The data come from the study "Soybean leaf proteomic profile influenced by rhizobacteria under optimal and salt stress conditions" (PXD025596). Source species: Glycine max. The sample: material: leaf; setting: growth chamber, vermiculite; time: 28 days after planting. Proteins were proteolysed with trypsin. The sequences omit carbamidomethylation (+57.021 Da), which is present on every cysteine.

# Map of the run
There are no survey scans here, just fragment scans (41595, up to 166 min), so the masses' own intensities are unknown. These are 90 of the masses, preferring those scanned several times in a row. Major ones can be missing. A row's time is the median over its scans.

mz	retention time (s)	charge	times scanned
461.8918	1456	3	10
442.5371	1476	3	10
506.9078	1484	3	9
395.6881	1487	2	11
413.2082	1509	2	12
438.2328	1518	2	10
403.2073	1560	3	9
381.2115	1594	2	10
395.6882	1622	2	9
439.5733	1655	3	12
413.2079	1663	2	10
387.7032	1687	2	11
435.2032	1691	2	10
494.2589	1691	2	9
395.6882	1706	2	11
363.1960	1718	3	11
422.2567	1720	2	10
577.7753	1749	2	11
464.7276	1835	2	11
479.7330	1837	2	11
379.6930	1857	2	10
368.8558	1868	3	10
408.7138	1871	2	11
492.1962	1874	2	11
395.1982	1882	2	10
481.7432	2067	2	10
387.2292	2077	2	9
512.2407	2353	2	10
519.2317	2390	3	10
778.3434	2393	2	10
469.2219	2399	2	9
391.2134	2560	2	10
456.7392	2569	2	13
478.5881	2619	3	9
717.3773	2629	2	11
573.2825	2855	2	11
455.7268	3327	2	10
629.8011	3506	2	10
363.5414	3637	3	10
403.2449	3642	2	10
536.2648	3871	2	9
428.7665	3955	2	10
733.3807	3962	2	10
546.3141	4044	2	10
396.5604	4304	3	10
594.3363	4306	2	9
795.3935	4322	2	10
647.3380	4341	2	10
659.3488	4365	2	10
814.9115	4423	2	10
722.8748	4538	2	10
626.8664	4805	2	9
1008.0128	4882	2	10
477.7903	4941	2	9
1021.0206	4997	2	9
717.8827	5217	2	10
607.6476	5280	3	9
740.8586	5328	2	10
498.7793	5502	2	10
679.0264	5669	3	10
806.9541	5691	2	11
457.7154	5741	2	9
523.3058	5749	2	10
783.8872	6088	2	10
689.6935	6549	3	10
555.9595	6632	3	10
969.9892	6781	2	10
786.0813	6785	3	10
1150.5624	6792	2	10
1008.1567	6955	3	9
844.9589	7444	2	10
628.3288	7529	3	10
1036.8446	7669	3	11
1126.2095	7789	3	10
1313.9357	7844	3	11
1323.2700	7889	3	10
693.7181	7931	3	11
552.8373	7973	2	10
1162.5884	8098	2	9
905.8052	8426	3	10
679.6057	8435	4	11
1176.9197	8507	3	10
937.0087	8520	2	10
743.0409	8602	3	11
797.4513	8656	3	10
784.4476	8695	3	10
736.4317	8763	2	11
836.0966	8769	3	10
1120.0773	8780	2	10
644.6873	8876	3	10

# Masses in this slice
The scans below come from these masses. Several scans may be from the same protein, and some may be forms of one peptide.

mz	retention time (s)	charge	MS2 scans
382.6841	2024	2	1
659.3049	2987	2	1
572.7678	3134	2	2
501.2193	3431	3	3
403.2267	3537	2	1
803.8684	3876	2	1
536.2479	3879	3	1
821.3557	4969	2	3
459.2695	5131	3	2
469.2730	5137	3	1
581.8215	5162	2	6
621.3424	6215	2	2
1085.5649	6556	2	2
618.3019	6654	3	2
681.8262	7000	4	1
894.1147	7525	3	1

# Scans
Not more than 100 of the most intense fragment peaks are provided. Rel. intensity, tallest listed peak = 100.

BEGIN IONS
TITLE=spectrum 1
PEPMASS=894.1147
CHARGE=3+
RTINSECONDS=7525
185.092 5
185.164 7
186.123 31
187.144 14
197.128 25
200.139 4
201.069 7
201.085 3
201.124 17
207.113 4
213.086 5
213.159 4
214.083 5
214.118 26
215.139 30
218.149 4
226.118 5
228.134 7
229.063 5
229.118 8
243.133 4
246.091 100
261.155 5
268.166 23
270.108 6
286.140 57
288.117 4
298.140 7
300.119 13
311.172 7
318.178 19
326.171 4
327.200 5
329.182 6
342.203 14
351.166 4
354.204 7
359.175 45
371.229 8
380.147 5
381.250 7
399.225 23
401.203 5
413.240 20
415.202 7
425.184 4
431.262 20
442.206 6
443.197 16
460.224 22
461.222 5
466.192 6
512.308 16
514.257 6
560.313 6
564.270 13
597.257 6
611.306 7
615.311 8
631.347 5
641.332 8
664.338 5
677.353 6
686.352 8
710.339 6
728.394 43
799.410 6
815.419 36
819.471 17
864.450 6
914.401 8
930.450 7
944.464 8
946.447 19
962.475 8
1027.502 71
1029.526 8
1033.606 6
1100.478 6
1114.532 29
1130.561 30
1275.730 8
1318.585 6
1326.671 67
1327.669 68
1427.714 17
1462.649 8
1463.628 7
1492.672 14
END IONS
Candidate: AVDLLYDTALISSGFSPDSPAELGNK, probability 0.99
From: Histidine kinase/HSP90-like ATPase domain-containing protein (LOC100819778, I1JEL6)
Peak identities:
y2	261.16
y3	318.18
y4	431.26
y5	560.31
y6	631.35
y7	728.39
y8	815.42
y9	930.45
y10	1027.50
y10²⁺	514.26
y11	1114.53
y15	1492.67
b3	286.14
b4	399.23
b5	512.31
b9	962.48
b9-H2O	944.46
a4	371.23
internal DTA-H2O	270.11
internal DTA	288.12
internal PAE	298.14
internal SPD	300.12
internal DLL	342.20
internal YDT	380.15
internal DTAL	401.20

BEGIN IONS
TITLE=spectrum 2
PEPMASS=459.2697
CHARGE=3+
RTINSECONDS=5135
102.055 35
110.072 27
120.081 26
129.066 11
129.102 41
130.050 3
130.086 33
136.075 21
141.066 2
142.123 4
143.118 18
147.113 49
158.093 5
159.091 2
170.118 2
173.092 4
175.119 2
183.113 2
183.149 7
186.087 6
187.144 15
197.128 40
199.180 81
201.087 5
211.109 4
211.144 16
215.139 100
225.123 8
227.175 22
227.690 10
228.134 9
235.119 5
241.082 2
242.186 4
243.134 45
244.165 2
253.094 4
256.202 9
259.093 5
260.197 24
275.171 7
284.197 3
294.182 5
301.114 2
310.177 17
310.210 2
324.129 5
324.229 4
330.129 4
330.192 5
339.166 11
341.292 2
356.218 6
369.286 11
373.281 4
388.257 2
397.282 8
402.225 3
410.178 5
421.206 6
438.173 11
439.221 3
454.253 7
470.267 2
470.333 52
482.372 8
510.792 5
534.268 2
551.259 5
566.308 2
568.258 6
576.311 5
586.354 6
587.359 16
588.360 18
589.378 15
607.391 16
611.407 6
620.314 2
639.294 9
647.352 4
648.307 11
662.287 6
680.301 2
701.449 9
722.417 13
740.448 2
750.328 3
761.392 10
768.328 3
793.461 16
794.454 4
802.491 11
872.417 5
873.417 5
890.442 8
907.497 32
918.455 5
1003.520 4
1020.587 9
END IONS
Candidate: ILEINADHPIIK, probability 0.99
From: Histidine kinase/HSP90-like ATPase domain-containing protein (LOC100819778, I1JEL6)
Peak identities:
y1	147.11
y2	260.20
y3	373.28
y3²⁺	187.14
y4	470.33
y5	607.39
y6	722.42
y7	793.46
y8	907.50
y8²⁺	454.25
y9	1020.59
y9²⁺	510.79
b2	227.18
b3	356.22
b9	1003.52
y1-H2O	129.10
y1-NH3	130.09
y2-H2O	242.19
a2	199.18
internal NAD	301.11
internal ADH	324.13
internal PII	324.23
internal NADH	438.17
E immonium	102.06
H immonium	110.07

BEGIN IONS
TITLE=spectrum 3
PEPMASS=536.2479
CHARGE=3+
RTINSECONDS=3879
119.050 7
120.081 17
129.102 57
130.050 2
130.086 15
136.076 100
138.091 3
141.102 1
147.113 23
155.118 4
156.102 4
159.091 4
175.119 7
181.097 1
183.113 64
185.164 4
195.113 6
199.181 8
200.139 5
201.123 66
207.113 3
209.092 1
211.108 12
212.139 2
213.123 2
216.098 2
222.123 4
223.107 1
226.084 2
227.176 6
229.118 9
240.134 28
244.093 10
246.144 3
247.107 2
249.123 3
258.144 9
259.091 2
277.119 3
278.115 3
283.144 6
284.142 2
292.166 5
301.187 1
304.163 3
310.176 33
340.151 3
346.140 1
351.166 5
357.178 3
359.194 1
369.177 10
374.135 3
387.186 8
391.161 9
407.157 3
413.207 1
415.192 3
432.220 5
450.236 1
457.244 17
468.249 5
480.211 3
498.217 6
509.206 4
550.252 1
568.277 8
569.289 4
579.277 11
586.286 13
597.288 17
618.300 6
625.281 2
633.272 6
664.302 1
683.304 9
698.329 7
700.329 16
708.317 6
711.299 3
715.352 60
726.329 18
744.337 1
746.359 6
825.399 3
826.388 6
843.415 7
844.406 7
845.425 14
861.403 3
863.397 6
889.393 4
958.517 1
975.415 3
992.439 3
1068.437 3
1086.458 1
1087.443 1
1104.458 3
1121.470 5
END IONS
Candidate: EVEKEEYNEFYK, probability 0.99
From: Histidine kinase/HSP90-like ATPase domain-containing protein (LOC100819778, I1JEL6)
Peak identities:
y1	147.11
y2	310.18
y3	457.24
y4	586.29
y5	700.33
y6	863.40
y7	992.44
y8	1121.47
b2	229.12
b6	744.34
y1-H2O	129.10
y1-NH3	130.09
y2-H2O	292.17
y4-H2O	568.28
y5-NH3	683.30
y7-NH3	975.42
y8-NH3	1104.46
b2-H2O	211.11
b3-H2O	340.15
b4-H2O	468.25
b5-H2O	597.29
b6-H2O	726.33
b7-H2O	889.39
a2	201.12
internal NE-CO	216.10
internal NE-H2O	226.08
internal EK-H2O	240.13
internal NE	244.09
internal EF-CO	249.12
internal EK	258.14
internal EE	259.09
internal EF	277.12
internal YN	278.12
internal EKE-H2O	369.18
internal EKE	387.19
internal NEF	391.16
internal EYN	407.16
internal KEEY	550.25
F immonium	120.08
Y immonium	136.08
Probably mixed in: DIQPWQER/2 at m/z 536.26, with y1 175.12, y2 304.16, b3 357.18, y3 432.22, y4 618.30, y5 715.35, y6 843.42

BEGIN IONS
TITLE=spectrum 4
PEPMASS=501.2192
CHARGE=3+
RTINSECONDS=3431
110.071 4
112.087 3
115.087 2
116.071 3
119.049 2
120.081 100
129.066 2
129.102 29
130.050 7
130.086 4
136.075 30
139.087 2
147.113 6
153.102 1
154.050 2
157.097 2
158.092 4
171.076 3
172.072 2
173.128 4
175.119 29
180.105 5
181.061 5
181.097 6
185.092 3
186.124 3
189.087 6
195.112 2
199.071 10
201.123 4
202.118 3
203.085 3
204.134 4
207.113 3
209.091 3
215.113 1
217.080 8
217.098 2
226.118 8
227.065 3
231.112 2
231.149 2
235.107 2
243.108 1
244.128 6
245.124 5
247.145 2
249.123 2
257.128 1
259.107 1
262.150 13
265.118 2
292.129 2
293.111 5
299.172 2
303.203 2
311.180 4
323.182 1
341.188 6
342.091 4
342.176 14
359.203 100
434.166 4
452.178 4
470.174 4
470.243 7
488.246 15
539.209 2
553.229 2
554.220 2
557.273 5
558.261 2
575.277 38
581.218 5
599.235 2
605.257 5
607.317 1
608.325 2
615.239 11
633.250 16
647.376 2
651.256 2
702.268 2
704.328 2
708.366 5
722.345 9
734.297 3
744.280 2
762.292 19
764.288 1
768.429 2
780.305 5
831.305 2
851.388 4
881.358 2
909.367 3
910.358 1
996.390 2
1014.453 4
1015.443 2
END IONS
Candidate: EDDKYEFSEPSR, probability 0.99
From: Histidine kinase/HSP90-like ATPase domain-containing protein (LOC100819778, I1JEL6)
Peak identities:
y1	175.12
y2	262.15
y3	359.20
y3²⁺	180.11
y4	488.25
y5	575.28
y6	722.35
y7	851.39
y8	1014.45
b5	651.26
b6	780.31
y1-NH3	158.09
y2-NH3	245.12
y3-NH3	342.18
y6-H2O	704.33
b2-H2O	227.07
b3-H2O	342.09
b5-H2O	633.25
b6-H2O	762.29
b7-H2O	909.37
b8-H2O	996.39
a2	217.08
internal PS-CO	157.10
internal PS	185.09
internal FS-CO	207.11
internal FS-H2O	217.10
internal FS	235.11
internal DK	244.13
internal YE-CO	265.12
internal YE	293.11
R-NH3 immonium	112.09
F immonium	120.08
Y immonium	136.08

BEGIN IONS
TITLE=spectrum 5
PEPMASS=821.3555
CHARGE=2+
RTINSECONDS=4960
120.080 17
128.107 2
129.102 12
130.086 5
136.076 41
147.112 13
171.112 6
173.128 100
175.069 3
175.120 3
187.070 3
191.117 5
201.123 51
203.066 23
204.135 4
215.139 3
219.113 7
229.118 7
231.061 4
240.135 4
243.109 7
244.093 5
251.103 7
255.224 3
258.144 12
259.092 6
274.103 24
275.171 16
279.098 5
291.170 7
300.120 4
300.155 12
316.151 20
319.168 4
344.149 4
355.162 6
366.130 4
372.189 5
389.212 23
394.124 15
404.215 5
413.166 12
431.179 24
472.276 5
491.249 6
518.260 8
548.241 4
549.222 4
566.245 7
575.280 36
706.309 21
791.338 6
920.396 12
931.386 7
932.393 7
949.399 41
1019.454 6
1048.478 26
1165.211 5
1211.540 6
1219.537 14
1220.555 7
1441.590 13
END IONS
Candidate: SLDDYVENMGENQK, probability 0.99
From: Histidine kinase/HSP90-like ATPase domain-containing protein (LOC100819778, I1JEL6)
Peak identities:
y1	147.11
y2	275.17
y3	389.21
y4	518.26
y5	575.28
y6	706.31
y8	949.40
y9	1048.48
y10	1211.54
y12	1441.59
b2	201.12
b3	316.15
b4	431.18
y1-H2O	129.10
y1-NH3	130.09
y2-NH3	258.14
y3-NH3	372.19
y8-H2O	931.39
y8-NH3	932.39
b4-H2O	413.17
a2	173.13
internal GE	187.07
internal DD-CO	203.07
internal LD	229.12
internal DD	231.06
internal NQ	243.11
internal EN	244.09
internal DY-CO	251.10
internal DY	279.10
internal DDY	394.12
Y immonium	136.08

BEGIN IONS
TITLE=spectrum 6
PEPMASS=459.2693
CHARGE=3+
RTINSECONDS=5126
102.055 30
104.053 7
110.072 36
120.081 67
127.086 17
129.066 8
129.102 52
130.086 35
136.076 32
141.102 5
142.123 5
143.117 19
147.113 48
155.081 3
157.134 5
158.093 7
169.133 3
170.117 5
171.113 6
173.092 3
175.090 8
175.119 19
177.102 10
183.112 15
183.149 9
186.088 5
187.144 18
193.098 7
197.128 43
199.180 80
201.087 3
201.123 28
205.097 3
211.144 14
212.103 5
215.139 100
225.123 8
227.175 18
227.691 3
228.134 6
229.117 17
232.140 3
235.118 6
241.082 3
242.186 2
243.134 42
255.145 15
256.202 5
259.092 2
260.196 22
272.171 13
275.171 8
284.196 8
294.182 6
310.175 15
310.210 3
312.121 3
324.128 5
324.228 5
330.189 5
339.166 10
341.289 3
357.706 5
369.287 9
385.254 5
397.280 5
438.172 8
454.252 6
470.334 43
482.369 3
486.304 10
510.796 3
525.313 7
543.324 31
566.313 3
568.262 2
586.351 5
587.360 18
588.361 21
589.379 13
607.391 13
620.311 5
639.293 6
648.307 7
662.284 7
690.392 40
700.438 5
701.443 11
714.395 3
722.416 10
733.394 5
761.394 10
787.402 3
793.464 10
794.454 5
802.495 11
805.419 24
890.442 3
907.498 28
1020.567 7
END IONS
Same precursor as scan 2 and at about the same time. The peaks in common include scan 2's y2, y3²⁺, y4, y5, y6, y8, y8²⁺ and y9²⁺.
Candidate: ILEINADHPIIK, probability 0.99
From: Histidine kinase/HSP90-like ATPase domain-containing protein (LOC100819778, I1JEL6)
Peak identities:
y1	147.11
y2	260.20
y3²⁺	187.14
y4	470.33
y5	607.39
y6	722.42
y8	907.50
y8²⁺	454.25
y9²⁺	510.80
b2	227.18
y1-H2O	129.10
y1-NH3	130.09
y2-H2O	242.19
b5-NH3	566.31
a2	199.18
internal ADH	324.13
internal PII	324.23
internal NADH	438.17
E immonium	102.06
H immonium	110.07
Probably mixed in: LDFGTIPR/2 at m/z 459.76, with y1 175.12, b2 229.12, y2 272.17, y3 385.25, y4 486.30, y5 543.32, y6 690.39, y7 805.42

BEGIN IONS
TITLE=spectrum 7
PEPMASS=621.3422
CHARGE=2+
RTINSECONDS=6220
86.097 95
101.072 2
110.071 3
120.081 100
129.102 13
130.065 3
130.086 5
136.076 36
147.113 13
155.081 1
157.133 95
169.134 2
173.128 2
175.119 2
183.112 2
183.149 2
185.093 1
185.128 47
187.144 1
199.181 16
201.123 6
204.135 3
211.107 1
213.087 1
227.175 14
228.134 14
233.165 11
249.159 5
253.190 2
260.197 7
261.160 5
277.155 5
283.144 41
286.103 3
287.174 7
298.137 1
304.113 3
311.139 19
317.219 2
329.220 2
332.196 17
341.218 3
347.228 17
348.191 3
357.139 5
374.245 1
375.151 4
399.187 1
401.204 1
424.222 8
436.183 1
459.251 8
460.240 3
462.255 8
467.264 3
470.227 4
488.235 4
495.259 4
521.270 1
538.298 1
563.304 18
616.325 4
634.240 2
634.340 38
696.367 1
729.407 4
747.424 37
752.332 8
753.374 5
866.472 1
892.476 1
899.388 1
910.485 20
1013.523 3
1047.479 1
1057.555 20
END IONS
Candidate: AIFYLATDSLK, probability 0.99
From: Histidine kinase/HSP90-like ATPase domain-containing protein (LOC100819778, I1JEL6)
Peak identities:
y1	147.11
y2	260.20
y3	347.23
y4	462.26
y5	563.30
y6	634.34
y7	747.42
y8	910.49
y9	1057.56
b2	185.13
b3	332.20
b4	495.26
y1-H2O	129.10
y1-NH3	130.09
y3-H2O	329.22
y6-H2O	616.33
y7-H2O	729.41
y8-H2O	892.48
a2	157.13
a4	467.26
internal SL-CO	173.13
internal SL-H2O	183.11
internal SL	201.12
internal IF-CO	233.17
internal YL-CO	249.16
internal IF	261.16
internal YL	277.16
internal FY-CO	283.14
internal TDS-H2O	286.10
internal TDS	304.11
internal FY	311.14
internal YLA	348.19
internal ATDS	375.15
internal LATD	401.20
internal IFY	424.22
L/I immonium	86.10
F immonium	120.08
Y immonium	136.08

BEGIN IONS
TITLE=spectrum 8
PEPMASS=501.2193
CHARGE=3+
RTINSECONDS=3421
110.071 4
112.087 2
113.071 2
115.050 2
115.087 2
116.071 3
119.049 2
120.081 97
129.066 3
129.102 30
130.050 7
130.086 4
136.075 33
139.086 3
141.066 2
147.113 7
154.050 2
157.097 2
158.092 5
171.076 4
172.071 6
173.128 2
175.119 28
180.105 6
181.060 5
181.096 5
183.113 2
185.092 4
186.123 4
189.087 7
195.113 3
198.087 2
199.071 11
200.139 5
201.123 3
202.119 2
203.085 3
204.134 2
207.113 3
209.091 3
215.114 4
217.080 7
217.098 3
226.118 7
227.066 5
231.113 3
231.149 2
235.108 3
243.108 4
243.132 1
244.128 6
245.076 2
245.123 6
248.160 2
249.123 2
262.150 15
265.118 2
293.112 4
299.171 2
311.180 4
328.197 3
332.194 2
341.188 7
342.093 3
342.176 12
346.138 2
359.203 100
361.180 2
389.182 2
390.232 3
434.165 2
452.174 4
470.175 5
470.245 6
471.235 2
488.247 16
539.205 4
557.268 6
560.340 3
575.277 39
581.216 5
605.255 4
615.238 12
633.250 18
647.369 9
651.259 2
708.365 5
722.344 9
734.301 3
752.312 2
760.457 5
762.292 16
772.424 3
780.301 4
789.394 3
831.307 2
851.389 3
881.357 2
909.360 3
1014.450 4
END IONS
Same precursor as scan 4 and at about the same time. Recurring here: that scan's y2, y3, y3²⁺, y4, y5, y6, y7 and y8.
Candidate: EDDKYEFSEPSR, probability 0.99
From: Histidine kinase/HSP90-like ATPase domain-containing protein (LOC100819778, I1JEL6)
Peak identities:
y1	175.12
y2	262.15
y3	359.20
y3²⁺	180.11
y4	488.25
y5	575.28
y6	722.34
y7	851.39
y8	1014.45
b2	245.08
b5	651.26
b6	780.30
y1-NH3	158.09
y2-NH3	245.12
y3-NH3	342.18
y5-H2O	557.27
b2-H2O	227.07
b3-H2O	342.09
b5-H2O	633.25
b6-H2O	762.29
b7-H2O	909.36
a2	217.08
a6	752.31
internal PS-CO	157.10
internal PS	185.09
internal FS-CO	207.11
internal FS-H2O	217.10
internal FS	235.11
internal DK	244.13
internal YE-CO	265.12
internal YE	293.11
R-NH3 immonium	112.09
F immonium	120.08
Y immonium	136.08

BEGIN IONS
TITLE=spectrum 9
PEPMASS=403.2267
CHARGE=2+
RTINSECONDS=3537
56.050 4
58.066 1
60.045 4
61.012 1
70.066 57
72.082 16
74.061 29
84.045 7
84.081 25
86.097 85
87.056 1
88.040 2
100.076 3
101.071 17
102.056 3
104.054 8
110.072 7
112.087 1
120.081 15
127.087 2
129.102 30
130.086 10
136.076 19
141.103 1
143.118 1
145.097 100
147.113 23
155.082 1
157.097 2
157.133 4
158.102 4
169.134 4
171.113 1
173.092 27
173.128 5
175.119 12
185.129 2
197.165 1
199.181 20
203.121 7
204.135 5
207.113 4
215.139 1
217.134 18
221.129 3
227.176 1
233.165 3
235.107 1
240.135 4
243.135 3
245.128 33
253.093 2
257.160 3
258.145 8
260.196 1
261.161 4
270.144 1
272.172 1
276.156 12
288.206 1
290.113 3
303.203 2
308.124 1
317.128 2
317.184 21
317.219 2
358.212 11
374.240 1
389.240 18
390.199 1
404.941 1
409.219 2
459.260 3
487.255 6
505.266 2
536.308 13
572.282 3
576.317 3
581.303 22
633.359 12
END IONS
Candidate: TAPFLEK, probability 0.95
From: Histidine kinase/HSP90-like ATPase domain-containing protein (LOC100819778, I1JEL6)
Peak identities:
y1	147.11
y2	276.16
y3	389.24
y4	536.31
y5	633.36
y5²⁺	317.18
b2	173.09
b3	270.14
y1-H2O	129.10
y1-NH3	130.09
y2-H2O	258.15
b2-H2O	155.08
a1	74.06
a2	145.10
internal LE-CO	215.14
internal PF-CO	217.13
internal FL-CO	233.17
internal LE	243.14
internal PF	245.13
internal FL	261.16
internal PFL	358.21
internal PFLE	487.26
P immonium	70.07
E-H2O immonium	84.05
K-NH3 immonium	84.08
L/I immonium	86.10
E immonium	102.06
F immonium	120.08

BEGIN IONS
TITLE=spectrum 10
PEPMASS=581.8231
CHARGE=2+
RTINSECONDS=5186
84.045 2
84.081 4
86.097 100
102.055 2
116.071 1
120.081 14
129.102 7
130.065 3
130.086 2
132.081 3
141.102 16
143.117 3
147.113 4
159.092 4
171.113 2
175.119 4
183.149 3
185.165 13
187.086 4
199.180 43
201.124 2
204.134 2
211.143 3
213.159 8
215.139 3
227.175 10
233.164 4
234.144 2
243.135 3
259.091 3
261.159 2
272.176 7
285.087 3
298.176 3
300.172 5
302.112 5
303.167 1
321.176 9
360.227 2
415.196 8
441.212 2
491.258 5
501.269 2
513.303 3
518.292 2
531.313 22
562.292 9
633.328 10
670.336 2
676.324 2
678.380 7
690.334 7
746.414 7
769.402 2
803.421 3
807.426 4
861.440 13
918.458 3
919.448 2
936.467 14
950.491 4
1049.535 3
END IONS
Candidate: IIEEFPLSSK, probability 0.90
From: Linoleate 9S-lipoxygenase-4 (LOX1.5, P38417)
Peak identities:
y1	147.11
y2	234.14
y3	321.18
y5	531.31
y6	678.38
y7	807.43
y8	936.47
b2	227.18
y1-H2O	129.10
y1-NH3	130.09
y3-H2O	303.17
y5-H2O	513.30
y8-H2O	918.46
y8-NH3	919.45
a2	199.18
internal PL-CO	183.15
internal LS	201.12
internal PL	211.14
internal IE-CO	215.14
internal IE	243.14
internal EE	259.09
internal PLS	298.18
E-H2O immonium	84.05
K-NH3 immonium	84.08
L/I immonium	86.10
E immonium	102.06
F immonium	120.08
Probably mixed in: LWDLAAGTSAR/2 at m/z 580.81, with y1 175.12, b2 300.17, b3 415.20, y5 491.26, y6 562.29, y7 633.33, y8 746.41, y9 861.44

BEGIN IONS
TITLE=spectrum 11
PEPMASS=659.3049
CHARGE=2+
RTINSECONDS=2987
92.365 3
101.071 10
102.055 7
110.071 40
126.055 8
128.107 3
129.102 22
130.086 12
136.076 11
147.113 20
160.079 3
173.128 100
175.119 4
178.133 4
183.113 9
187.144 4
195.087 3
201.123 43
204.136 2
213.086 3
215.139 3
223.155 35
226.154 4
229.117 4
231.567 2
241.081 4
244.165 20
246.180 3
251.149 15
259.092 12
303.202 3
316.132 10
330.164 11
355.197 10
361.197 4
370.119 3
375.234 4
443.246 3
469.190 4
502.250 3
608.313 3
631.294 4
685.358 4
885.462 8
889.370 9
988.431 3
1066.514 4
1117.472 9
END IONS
Candidate: TVEVEEEEEPK, probability 0.99
From: Histidine kinase/HSP90-like ATPase domain-containing protein (LOC100819778, I1JEL6)
Peak identities:
y1	147.11
y2	244.17
y4	502.25
y5	631.29
y7	889.37
y8	988.43
y9	1117.47
b2	201.12
b3	330.16
y1-H2O	129.10
y1-NH3	130.09
y2-H2O	226.15
y3-H2O	355.20
b2-H2O	183.11
a2	173.13
internal VE	229.12
internal EE-H2O	241.08
internal EE	259.09
E immonium	102.06

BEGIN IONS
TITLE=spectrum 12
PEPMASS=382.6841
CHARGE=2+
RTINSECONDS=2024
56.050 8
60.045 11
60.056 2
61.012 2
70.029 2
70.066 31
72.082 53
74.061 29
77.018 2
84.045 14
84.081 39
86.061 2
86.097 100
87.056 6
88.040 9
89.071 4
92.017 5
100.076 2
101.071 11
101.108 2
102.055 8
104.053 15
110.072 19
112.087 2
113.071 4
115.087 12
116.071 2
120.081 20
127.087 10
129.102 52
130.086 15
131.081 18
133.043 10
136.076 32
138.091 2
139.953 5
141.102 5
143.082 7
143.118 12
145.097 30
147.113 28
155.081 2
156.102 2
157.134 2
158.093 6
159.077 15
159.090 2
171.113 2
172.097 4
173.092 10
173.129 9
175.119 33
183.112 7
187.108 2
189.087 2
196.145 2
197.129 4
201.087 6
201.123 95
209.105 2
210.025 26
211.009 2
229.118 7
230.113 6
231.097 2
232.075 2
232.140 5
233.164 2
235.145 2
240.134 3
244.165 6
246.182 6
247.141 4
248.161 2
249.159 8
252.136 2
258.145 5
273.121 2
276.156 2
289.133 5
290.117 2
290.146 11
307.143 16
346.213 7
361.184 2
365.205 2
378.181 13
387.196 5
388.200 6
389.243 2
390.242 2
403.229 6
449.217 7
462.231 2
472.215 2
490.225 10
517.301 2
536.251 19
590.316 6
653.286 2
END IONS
Candidate: DLSAACK, probability 0.95
From: Histidine kinase/HSP90-like ATPase domain-containing protein (LOC100819778, I1JEL6)
Peak identities:
y1	147.11
y2	307.14
y3	378.18
y4	449.22
y5	536.25
b2	229.12
y1-H2O	129.10
y1-NH3	130.09
y2-H2O	289.13
y2-NH3	290.12
a1	88.04
a2	201.12
internal SAA	230.11
S immonium	60.05
K-NH3 immonium	84.08
L/I immonium	86.10
K immonium	101.11
C(cam) immonium	133.04

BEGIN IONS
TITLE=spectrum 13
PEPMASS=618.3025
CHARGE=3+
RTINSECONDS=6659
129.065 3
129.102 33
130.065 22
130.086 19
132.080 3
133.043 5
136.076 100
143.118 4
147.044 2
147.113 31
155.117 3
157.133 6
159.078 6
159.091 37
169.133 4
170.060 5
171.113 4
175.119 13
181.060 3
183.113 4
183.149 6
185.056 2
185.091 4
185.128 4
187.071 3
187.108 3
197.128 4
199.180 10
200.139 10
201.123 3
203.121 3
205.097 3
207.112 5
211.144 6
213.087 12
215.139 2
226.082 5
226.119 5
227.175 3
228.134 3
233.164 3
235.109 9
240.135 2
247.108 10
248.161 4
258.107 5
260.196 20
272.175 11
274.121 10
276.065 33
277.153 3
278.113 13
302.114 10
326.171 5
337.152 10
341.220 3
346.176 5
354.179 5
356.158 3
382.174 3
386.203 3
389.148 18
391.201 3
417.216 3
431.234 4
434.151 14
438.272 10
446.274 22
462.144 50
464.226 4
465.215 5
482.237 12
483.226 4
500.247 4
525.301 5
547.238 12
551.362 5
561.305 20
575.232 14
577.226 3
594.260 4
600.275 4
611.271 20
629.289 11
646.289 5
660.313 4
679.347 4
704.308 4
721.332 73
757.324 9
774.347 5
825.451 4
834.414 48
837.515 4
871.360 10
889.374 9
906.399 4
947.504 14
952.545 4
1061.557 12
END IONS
Candidate: ENKQEYNLLCDWIK, probability 0.99
From: Histidine kinase/HSP90-like ATPase domain-containing protein (LOC100819778, I1JEL6)
Peak identities:
y1	147.11
y2	260.20
y3	446.27
y4	561.31
y5	721.33
y6	834.41
y7	947.50
y8	1061.56
b4	500.25
b5	629.29
b7	906.40
b11²⁺	704.31
y1-H2O	129.10
y1-NH3	130.09
b2-H2O	226.08
b3-H2O	354.18
b4-H2O	482.24
b4-NH3	483.23
b5-H2O	611.27
b6-H2O	774.35
b7-NH3	889.37
internal LL-CO	199.18
internal NL-CO	200.14
internal LL	227.18
internal NL	228.13
internal QE	258.11
internal LC	274.12
internal CD	276.07
internal YN	278.11
internal DW	302.11
internal NLL	341.22
internal KQE	386.20
internal LCD	389.15
internal YNL	391.20
internal CDW	462.14
internal LCDW	575.23
C(cam) immonium	133.04
Y immonium	136.08
W immonium	159.09

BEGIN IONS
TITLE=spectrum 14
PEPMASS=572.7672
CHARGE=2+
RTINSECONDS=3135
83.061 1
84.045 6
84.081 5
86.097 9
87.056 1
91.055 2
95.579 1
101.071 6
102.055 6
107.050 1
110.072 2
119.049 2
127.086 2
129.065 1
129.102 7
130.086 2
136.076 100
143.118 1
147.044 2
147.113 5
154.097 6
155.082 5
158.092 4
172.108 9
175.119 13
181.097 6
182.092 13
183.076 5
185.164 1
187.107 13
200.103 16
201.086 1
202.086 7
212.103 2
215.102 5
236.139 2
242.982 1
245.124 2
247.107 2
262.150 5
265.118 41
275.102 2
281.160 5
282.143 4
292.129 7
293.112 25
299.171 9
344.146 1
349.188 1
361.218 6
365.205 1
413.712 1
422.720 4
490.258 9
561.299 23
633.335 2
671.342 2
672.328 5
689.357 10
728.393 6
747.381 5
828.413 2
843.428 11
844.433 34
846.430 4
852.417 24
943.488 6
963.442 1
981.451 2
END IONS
Candidate: YEYQAEVSR, probability 0.99
From: a variant or close relative of Histidine kinase/HSP90-like ATPase domain-containing protein (LOC100819778, I1JEL6)
Peak identities:
y1	175.12
y2	262.15
y3	361.22
y4	490.26
y5	561.30
y6	689.36
y7	852.42
y8	981.45
b2	293.11
y1-NH3	158.09
y2-NH3	245.12
y6-H2O	671.34
y6-NH3	672.33
y8-H2O	963.44
b2-H2O	275.10
a2	265.12
internal QA-CO	172.11
internal AE-H2O	183.08
internal VS	187.11
internal QA	200.10
internal AE	201.09
internal YQ	292.13
E-H2O immonium	84.05
Q immonium	101.07
E immonium	102.06
Y immonium	136.08

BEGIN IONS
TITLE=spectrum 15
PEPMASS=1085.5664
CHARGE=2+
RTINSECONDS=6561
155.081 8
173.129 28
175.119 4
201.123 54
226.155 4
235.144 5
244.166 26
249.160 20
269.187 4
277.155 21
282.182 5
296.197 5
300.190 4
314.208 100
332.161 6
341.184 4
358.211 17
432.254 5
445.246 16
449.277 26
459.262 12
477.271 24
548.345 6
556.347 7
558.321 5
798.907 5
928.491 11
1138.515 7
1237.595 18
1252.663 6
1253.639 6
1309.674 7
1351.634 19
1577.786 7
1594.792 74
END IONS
Candidate: SILYVPGMGPLNNEEVVNPK, probability 0.99
From: Histidine kinase/HSP90-like ATPase domain-containing protein (LOC100819778, I1JEL6)
Peak identities:
y2	244.17
y3	358.21
y5	556.35
y11	1252.66
y12	1309.67
y15	1594.79
b2	201.12
b3	314.21
b4	477.27
y2-H2O	226.16
y3-NH3	341.18
b3-H2O	296.20
b4-H2O	459.26
a2	173.13
a4	449.28
internal PG	155.08
internal LY-CO	249.16
internal LY	277.16

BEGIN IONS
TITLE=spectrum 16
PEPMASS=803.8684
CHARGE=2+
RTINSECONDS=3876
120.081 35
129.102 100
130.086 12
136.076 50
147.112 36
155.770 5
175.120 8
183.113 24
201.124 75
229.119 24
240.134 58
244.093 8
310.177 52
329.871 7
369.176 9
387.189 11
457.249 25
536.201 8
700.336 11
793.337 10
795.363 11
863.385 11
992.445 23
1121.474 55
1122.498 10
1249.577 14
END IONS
Same neutral mass as scan 3, in a different charge state and at about the same time. Shared peaks include that scan's b2, y1, y2, y3, y5, y6, y7 and y8.
Candidate: EVEKEEYNEFYK, probability 0.99
From: Histidine kinase/HSP90-like ATPase domain-containing protein (LOC100819778, I1JEL6)
Peak identities:
y1	147.11
y2	310.18
y3	457.25
y5	700.34
y6	863.39
y7	992.45
y8	1121.47
y9	1249.58
b2	229.12
y1-H2O	129.10
y1-NH3	130.09
a2	201.12
p-NH3²⁺	795.36
internal NE	244.09
internal EKE-H2O	369.18
internal EKE	387.19
internal EEYN	536.20
F immonium	120.08
Y immonium	136.08

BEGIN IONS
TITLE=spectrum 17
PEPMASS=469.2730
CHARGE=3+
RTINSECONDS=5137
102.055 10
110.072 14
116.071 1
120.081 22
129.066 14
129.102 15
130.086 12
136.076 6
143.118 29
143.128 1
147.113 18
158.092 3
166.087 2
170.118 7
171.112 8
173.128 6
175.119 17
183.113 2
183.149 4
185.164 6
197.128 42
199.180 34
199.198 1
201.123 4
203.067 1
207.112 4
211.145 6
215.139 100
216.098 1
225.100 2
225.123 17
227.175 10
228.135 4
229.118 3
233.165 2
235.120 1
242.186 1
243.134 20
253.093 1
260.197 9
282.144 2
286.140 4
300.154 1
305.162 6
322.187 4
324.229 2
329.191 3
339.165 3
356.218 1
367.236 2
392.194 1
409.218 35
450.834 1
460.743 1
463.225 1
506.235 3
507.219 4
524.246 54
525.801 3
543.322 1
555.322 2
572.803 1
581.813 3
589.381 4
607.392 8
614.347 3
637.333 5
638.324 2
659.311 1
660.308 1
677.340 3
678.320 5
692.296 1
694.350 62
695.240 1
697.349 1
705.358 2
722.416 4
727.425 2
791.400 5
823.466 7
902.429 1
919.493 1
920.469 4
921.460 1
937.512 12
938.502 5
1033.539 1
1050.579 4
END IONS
Candidate: ILEINTDHPIIK, probability 0.99
From: a variant or close relative of Histidine kinase/HSP90-like ATPase domain-containing protein (LOC100819778, I1JEL6)
Peak identities:
y1	147.11
y2	260.20
y5	607.39
y6	722.42
y7	823.47
y8	937.51
y9²⁺	525.80
b2	227.18
b3	356.22
b9	1033.54
y1-H2O	129.10
y1-NH3	130.09
y2-H2O	242.19
y8-H2O	919.49
y8-NH3²⁺	460.74
y10-NH3²⁺	581.81
a2	199.18
E immonium	102.06
H immonium	110.07
Probably mixed in: EIGLDSFR/2 at m/z 468.74, with y1 175.12, b2 243.13, b3 300.15, y2 322.19, y3 409.22, y4 524.25, y5 637.33, y6 694.35

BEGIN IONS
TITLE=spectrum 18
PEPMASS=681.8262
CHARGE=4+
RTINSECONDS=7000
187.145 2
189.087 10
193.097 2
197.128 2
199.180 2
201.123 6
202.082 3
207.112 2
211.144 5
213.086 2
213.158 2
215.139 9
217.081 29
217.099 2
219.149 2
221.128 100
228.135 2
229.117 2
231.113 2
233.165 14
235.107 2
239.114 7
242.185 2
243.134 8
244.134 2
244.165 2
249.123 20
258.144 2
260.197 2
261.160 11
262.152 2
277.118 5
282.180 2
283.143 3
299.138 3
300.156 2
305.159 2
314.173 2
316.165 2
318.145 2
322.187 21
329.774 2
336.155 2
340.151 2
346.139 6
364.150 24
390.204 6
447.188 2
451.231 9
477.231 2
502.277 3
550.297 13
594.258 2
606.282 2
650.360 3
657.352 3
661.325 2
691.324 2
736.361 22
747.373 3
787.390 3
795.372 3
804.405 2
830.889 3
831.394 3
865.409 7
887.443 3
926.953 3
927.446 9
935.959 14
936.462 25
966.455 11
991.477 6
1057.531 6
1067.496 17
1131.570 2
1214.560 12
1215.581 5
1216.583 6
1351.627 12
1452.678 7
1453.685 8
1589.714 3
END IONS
Candidate: TFSEFLEPLAHTHFTTEGEVEFR, probability 0.99
From: Histidine kinase/HSP90-like ATPase domain-containing protein (LOC100819778, I1JEL6)
Peak identities:
y2	322.19
y3	451.23
y4	550.30
y6	736.36
y7	865.41
y8	966.46
y9	1067.50
y10	1214.56
y11	1351.63
y12	1452.68
y13	1589.71
y13²⁺	795.37
y14²⁺	830.89
y15²⁺	887.44
y16²⁺	935.96
b2	249.12
b3	336.16
y2-NH3	305.16
y5-H2O	661.33
y16-H2O²⁺	926.95
y16-NH3²⁺	927.45
y17-H2O²⁺	991.48
b2-H2O	231.11
b3-H2O	318.15
b4-H2O	447.19
b5-H2O	594.26
a2	221.13
internal SE-CO	189.09
internal EV-CO	201.12
internal FS-CO	207.11
internal PL	211.14
internal LE-CO	215.14
internal SE	217.08
internal EV	229.12
internal FL-CO	233.17
internal FS	235.11
internal HT	239.11
internal LE	243.13
internal FL	261.16
internal EF	277.12
internal PLA	282.18
internal FSE-H2O	346.14
internal FSE	364.15
internal EFL	390.20
internal SEFL	477.23
y14²⁺ isotope	831.39
y16²⁺ isotope	936.46
y12 isotope	1453.69

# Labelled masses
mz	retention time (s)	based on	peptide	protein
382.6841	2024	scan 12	DLSAACK	Histidine kinase/HSP90-like ATPase domain-containing protein (I1JEL6)
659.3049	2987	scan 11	TVEVEEEEEPK	Histidine kinase/HSP90-like ATPase domain-containing protein (I1JEL6)
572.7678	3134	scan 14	YEYQAEVSR	a variant or close relative of Histidine kinase/HSP90-like ATPase domain-containing protein (I1JEL6)
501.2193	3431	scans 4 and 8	EDDKYEFSEPSR	Histidine kinase/HSP90-like ATPase domain-containing protein (I1JEL6)
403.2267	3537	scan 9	TAPFLEK	Histidine kinase/HSP90-like ATPase domain-containing protein (I1JEL6)
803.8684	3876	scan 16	EVEKEEYNEFYK	Histidine kinase/HSP90-like ATPase domain-containing protein (I1JEL6)
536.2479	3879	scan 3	EVEKEEYNEFYK	Histidine kinase/HSP90-like ATPase domain-containing protein (I1JEL6)
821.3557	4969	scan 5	SLDDYVENMGENQK	Histidine kinase/HSP90-like ATPase domain-containing protein (I1JEL6)
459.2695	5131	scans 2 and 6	ILEINADHPIIK	Histidine kinase/HSP90-like ATPase domain-containing protein (I1JEL6)
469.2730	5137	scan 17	ILEINTDHPIIK	a variant or close relative of Histidine kinase/HSP90-like ATPase domain-containing protein (I1JEL6)
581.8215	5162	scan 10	IIEEFPLSSK	LOX1.5
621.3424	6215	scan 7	AIFYLATDSLK	Histidine kinase/HSP90-like ATPase domain-containing protein (I1JEL6)
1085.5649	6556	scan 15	SILYVPGMGPLNNEEVVNPK	Histidine kinase/HSP90-like ATPase domain-containing protein (I1JEL6)
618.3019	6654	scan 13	ENKQEYNLLCDWIK	Histidine kinase/HSP90-like ATPase domain-containing protein (I1JEL6)
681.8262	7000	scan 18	TFSEFLEPLAHTHFTTEGEVEFR	Histidine kinase/HSP90-like ATPase domain-containing protein (I1JEL6)
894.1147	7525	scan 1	AVDLLYDTALISSGFSPDSPAELGNK	Histidine kinase/HSP90-like ATPase domain-containing protein (I1JEL6)

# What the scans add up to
- Scans 1, 2, 3, 4, 5, 6, 7, 8, 9, 11, 12, 13, 14, 15, 16, 17 and 18: 14 peptides of Histidine kinase/HSP90-like ATPase domain-containing protein (LOC100819778, I1JEL6) or of its close relatives.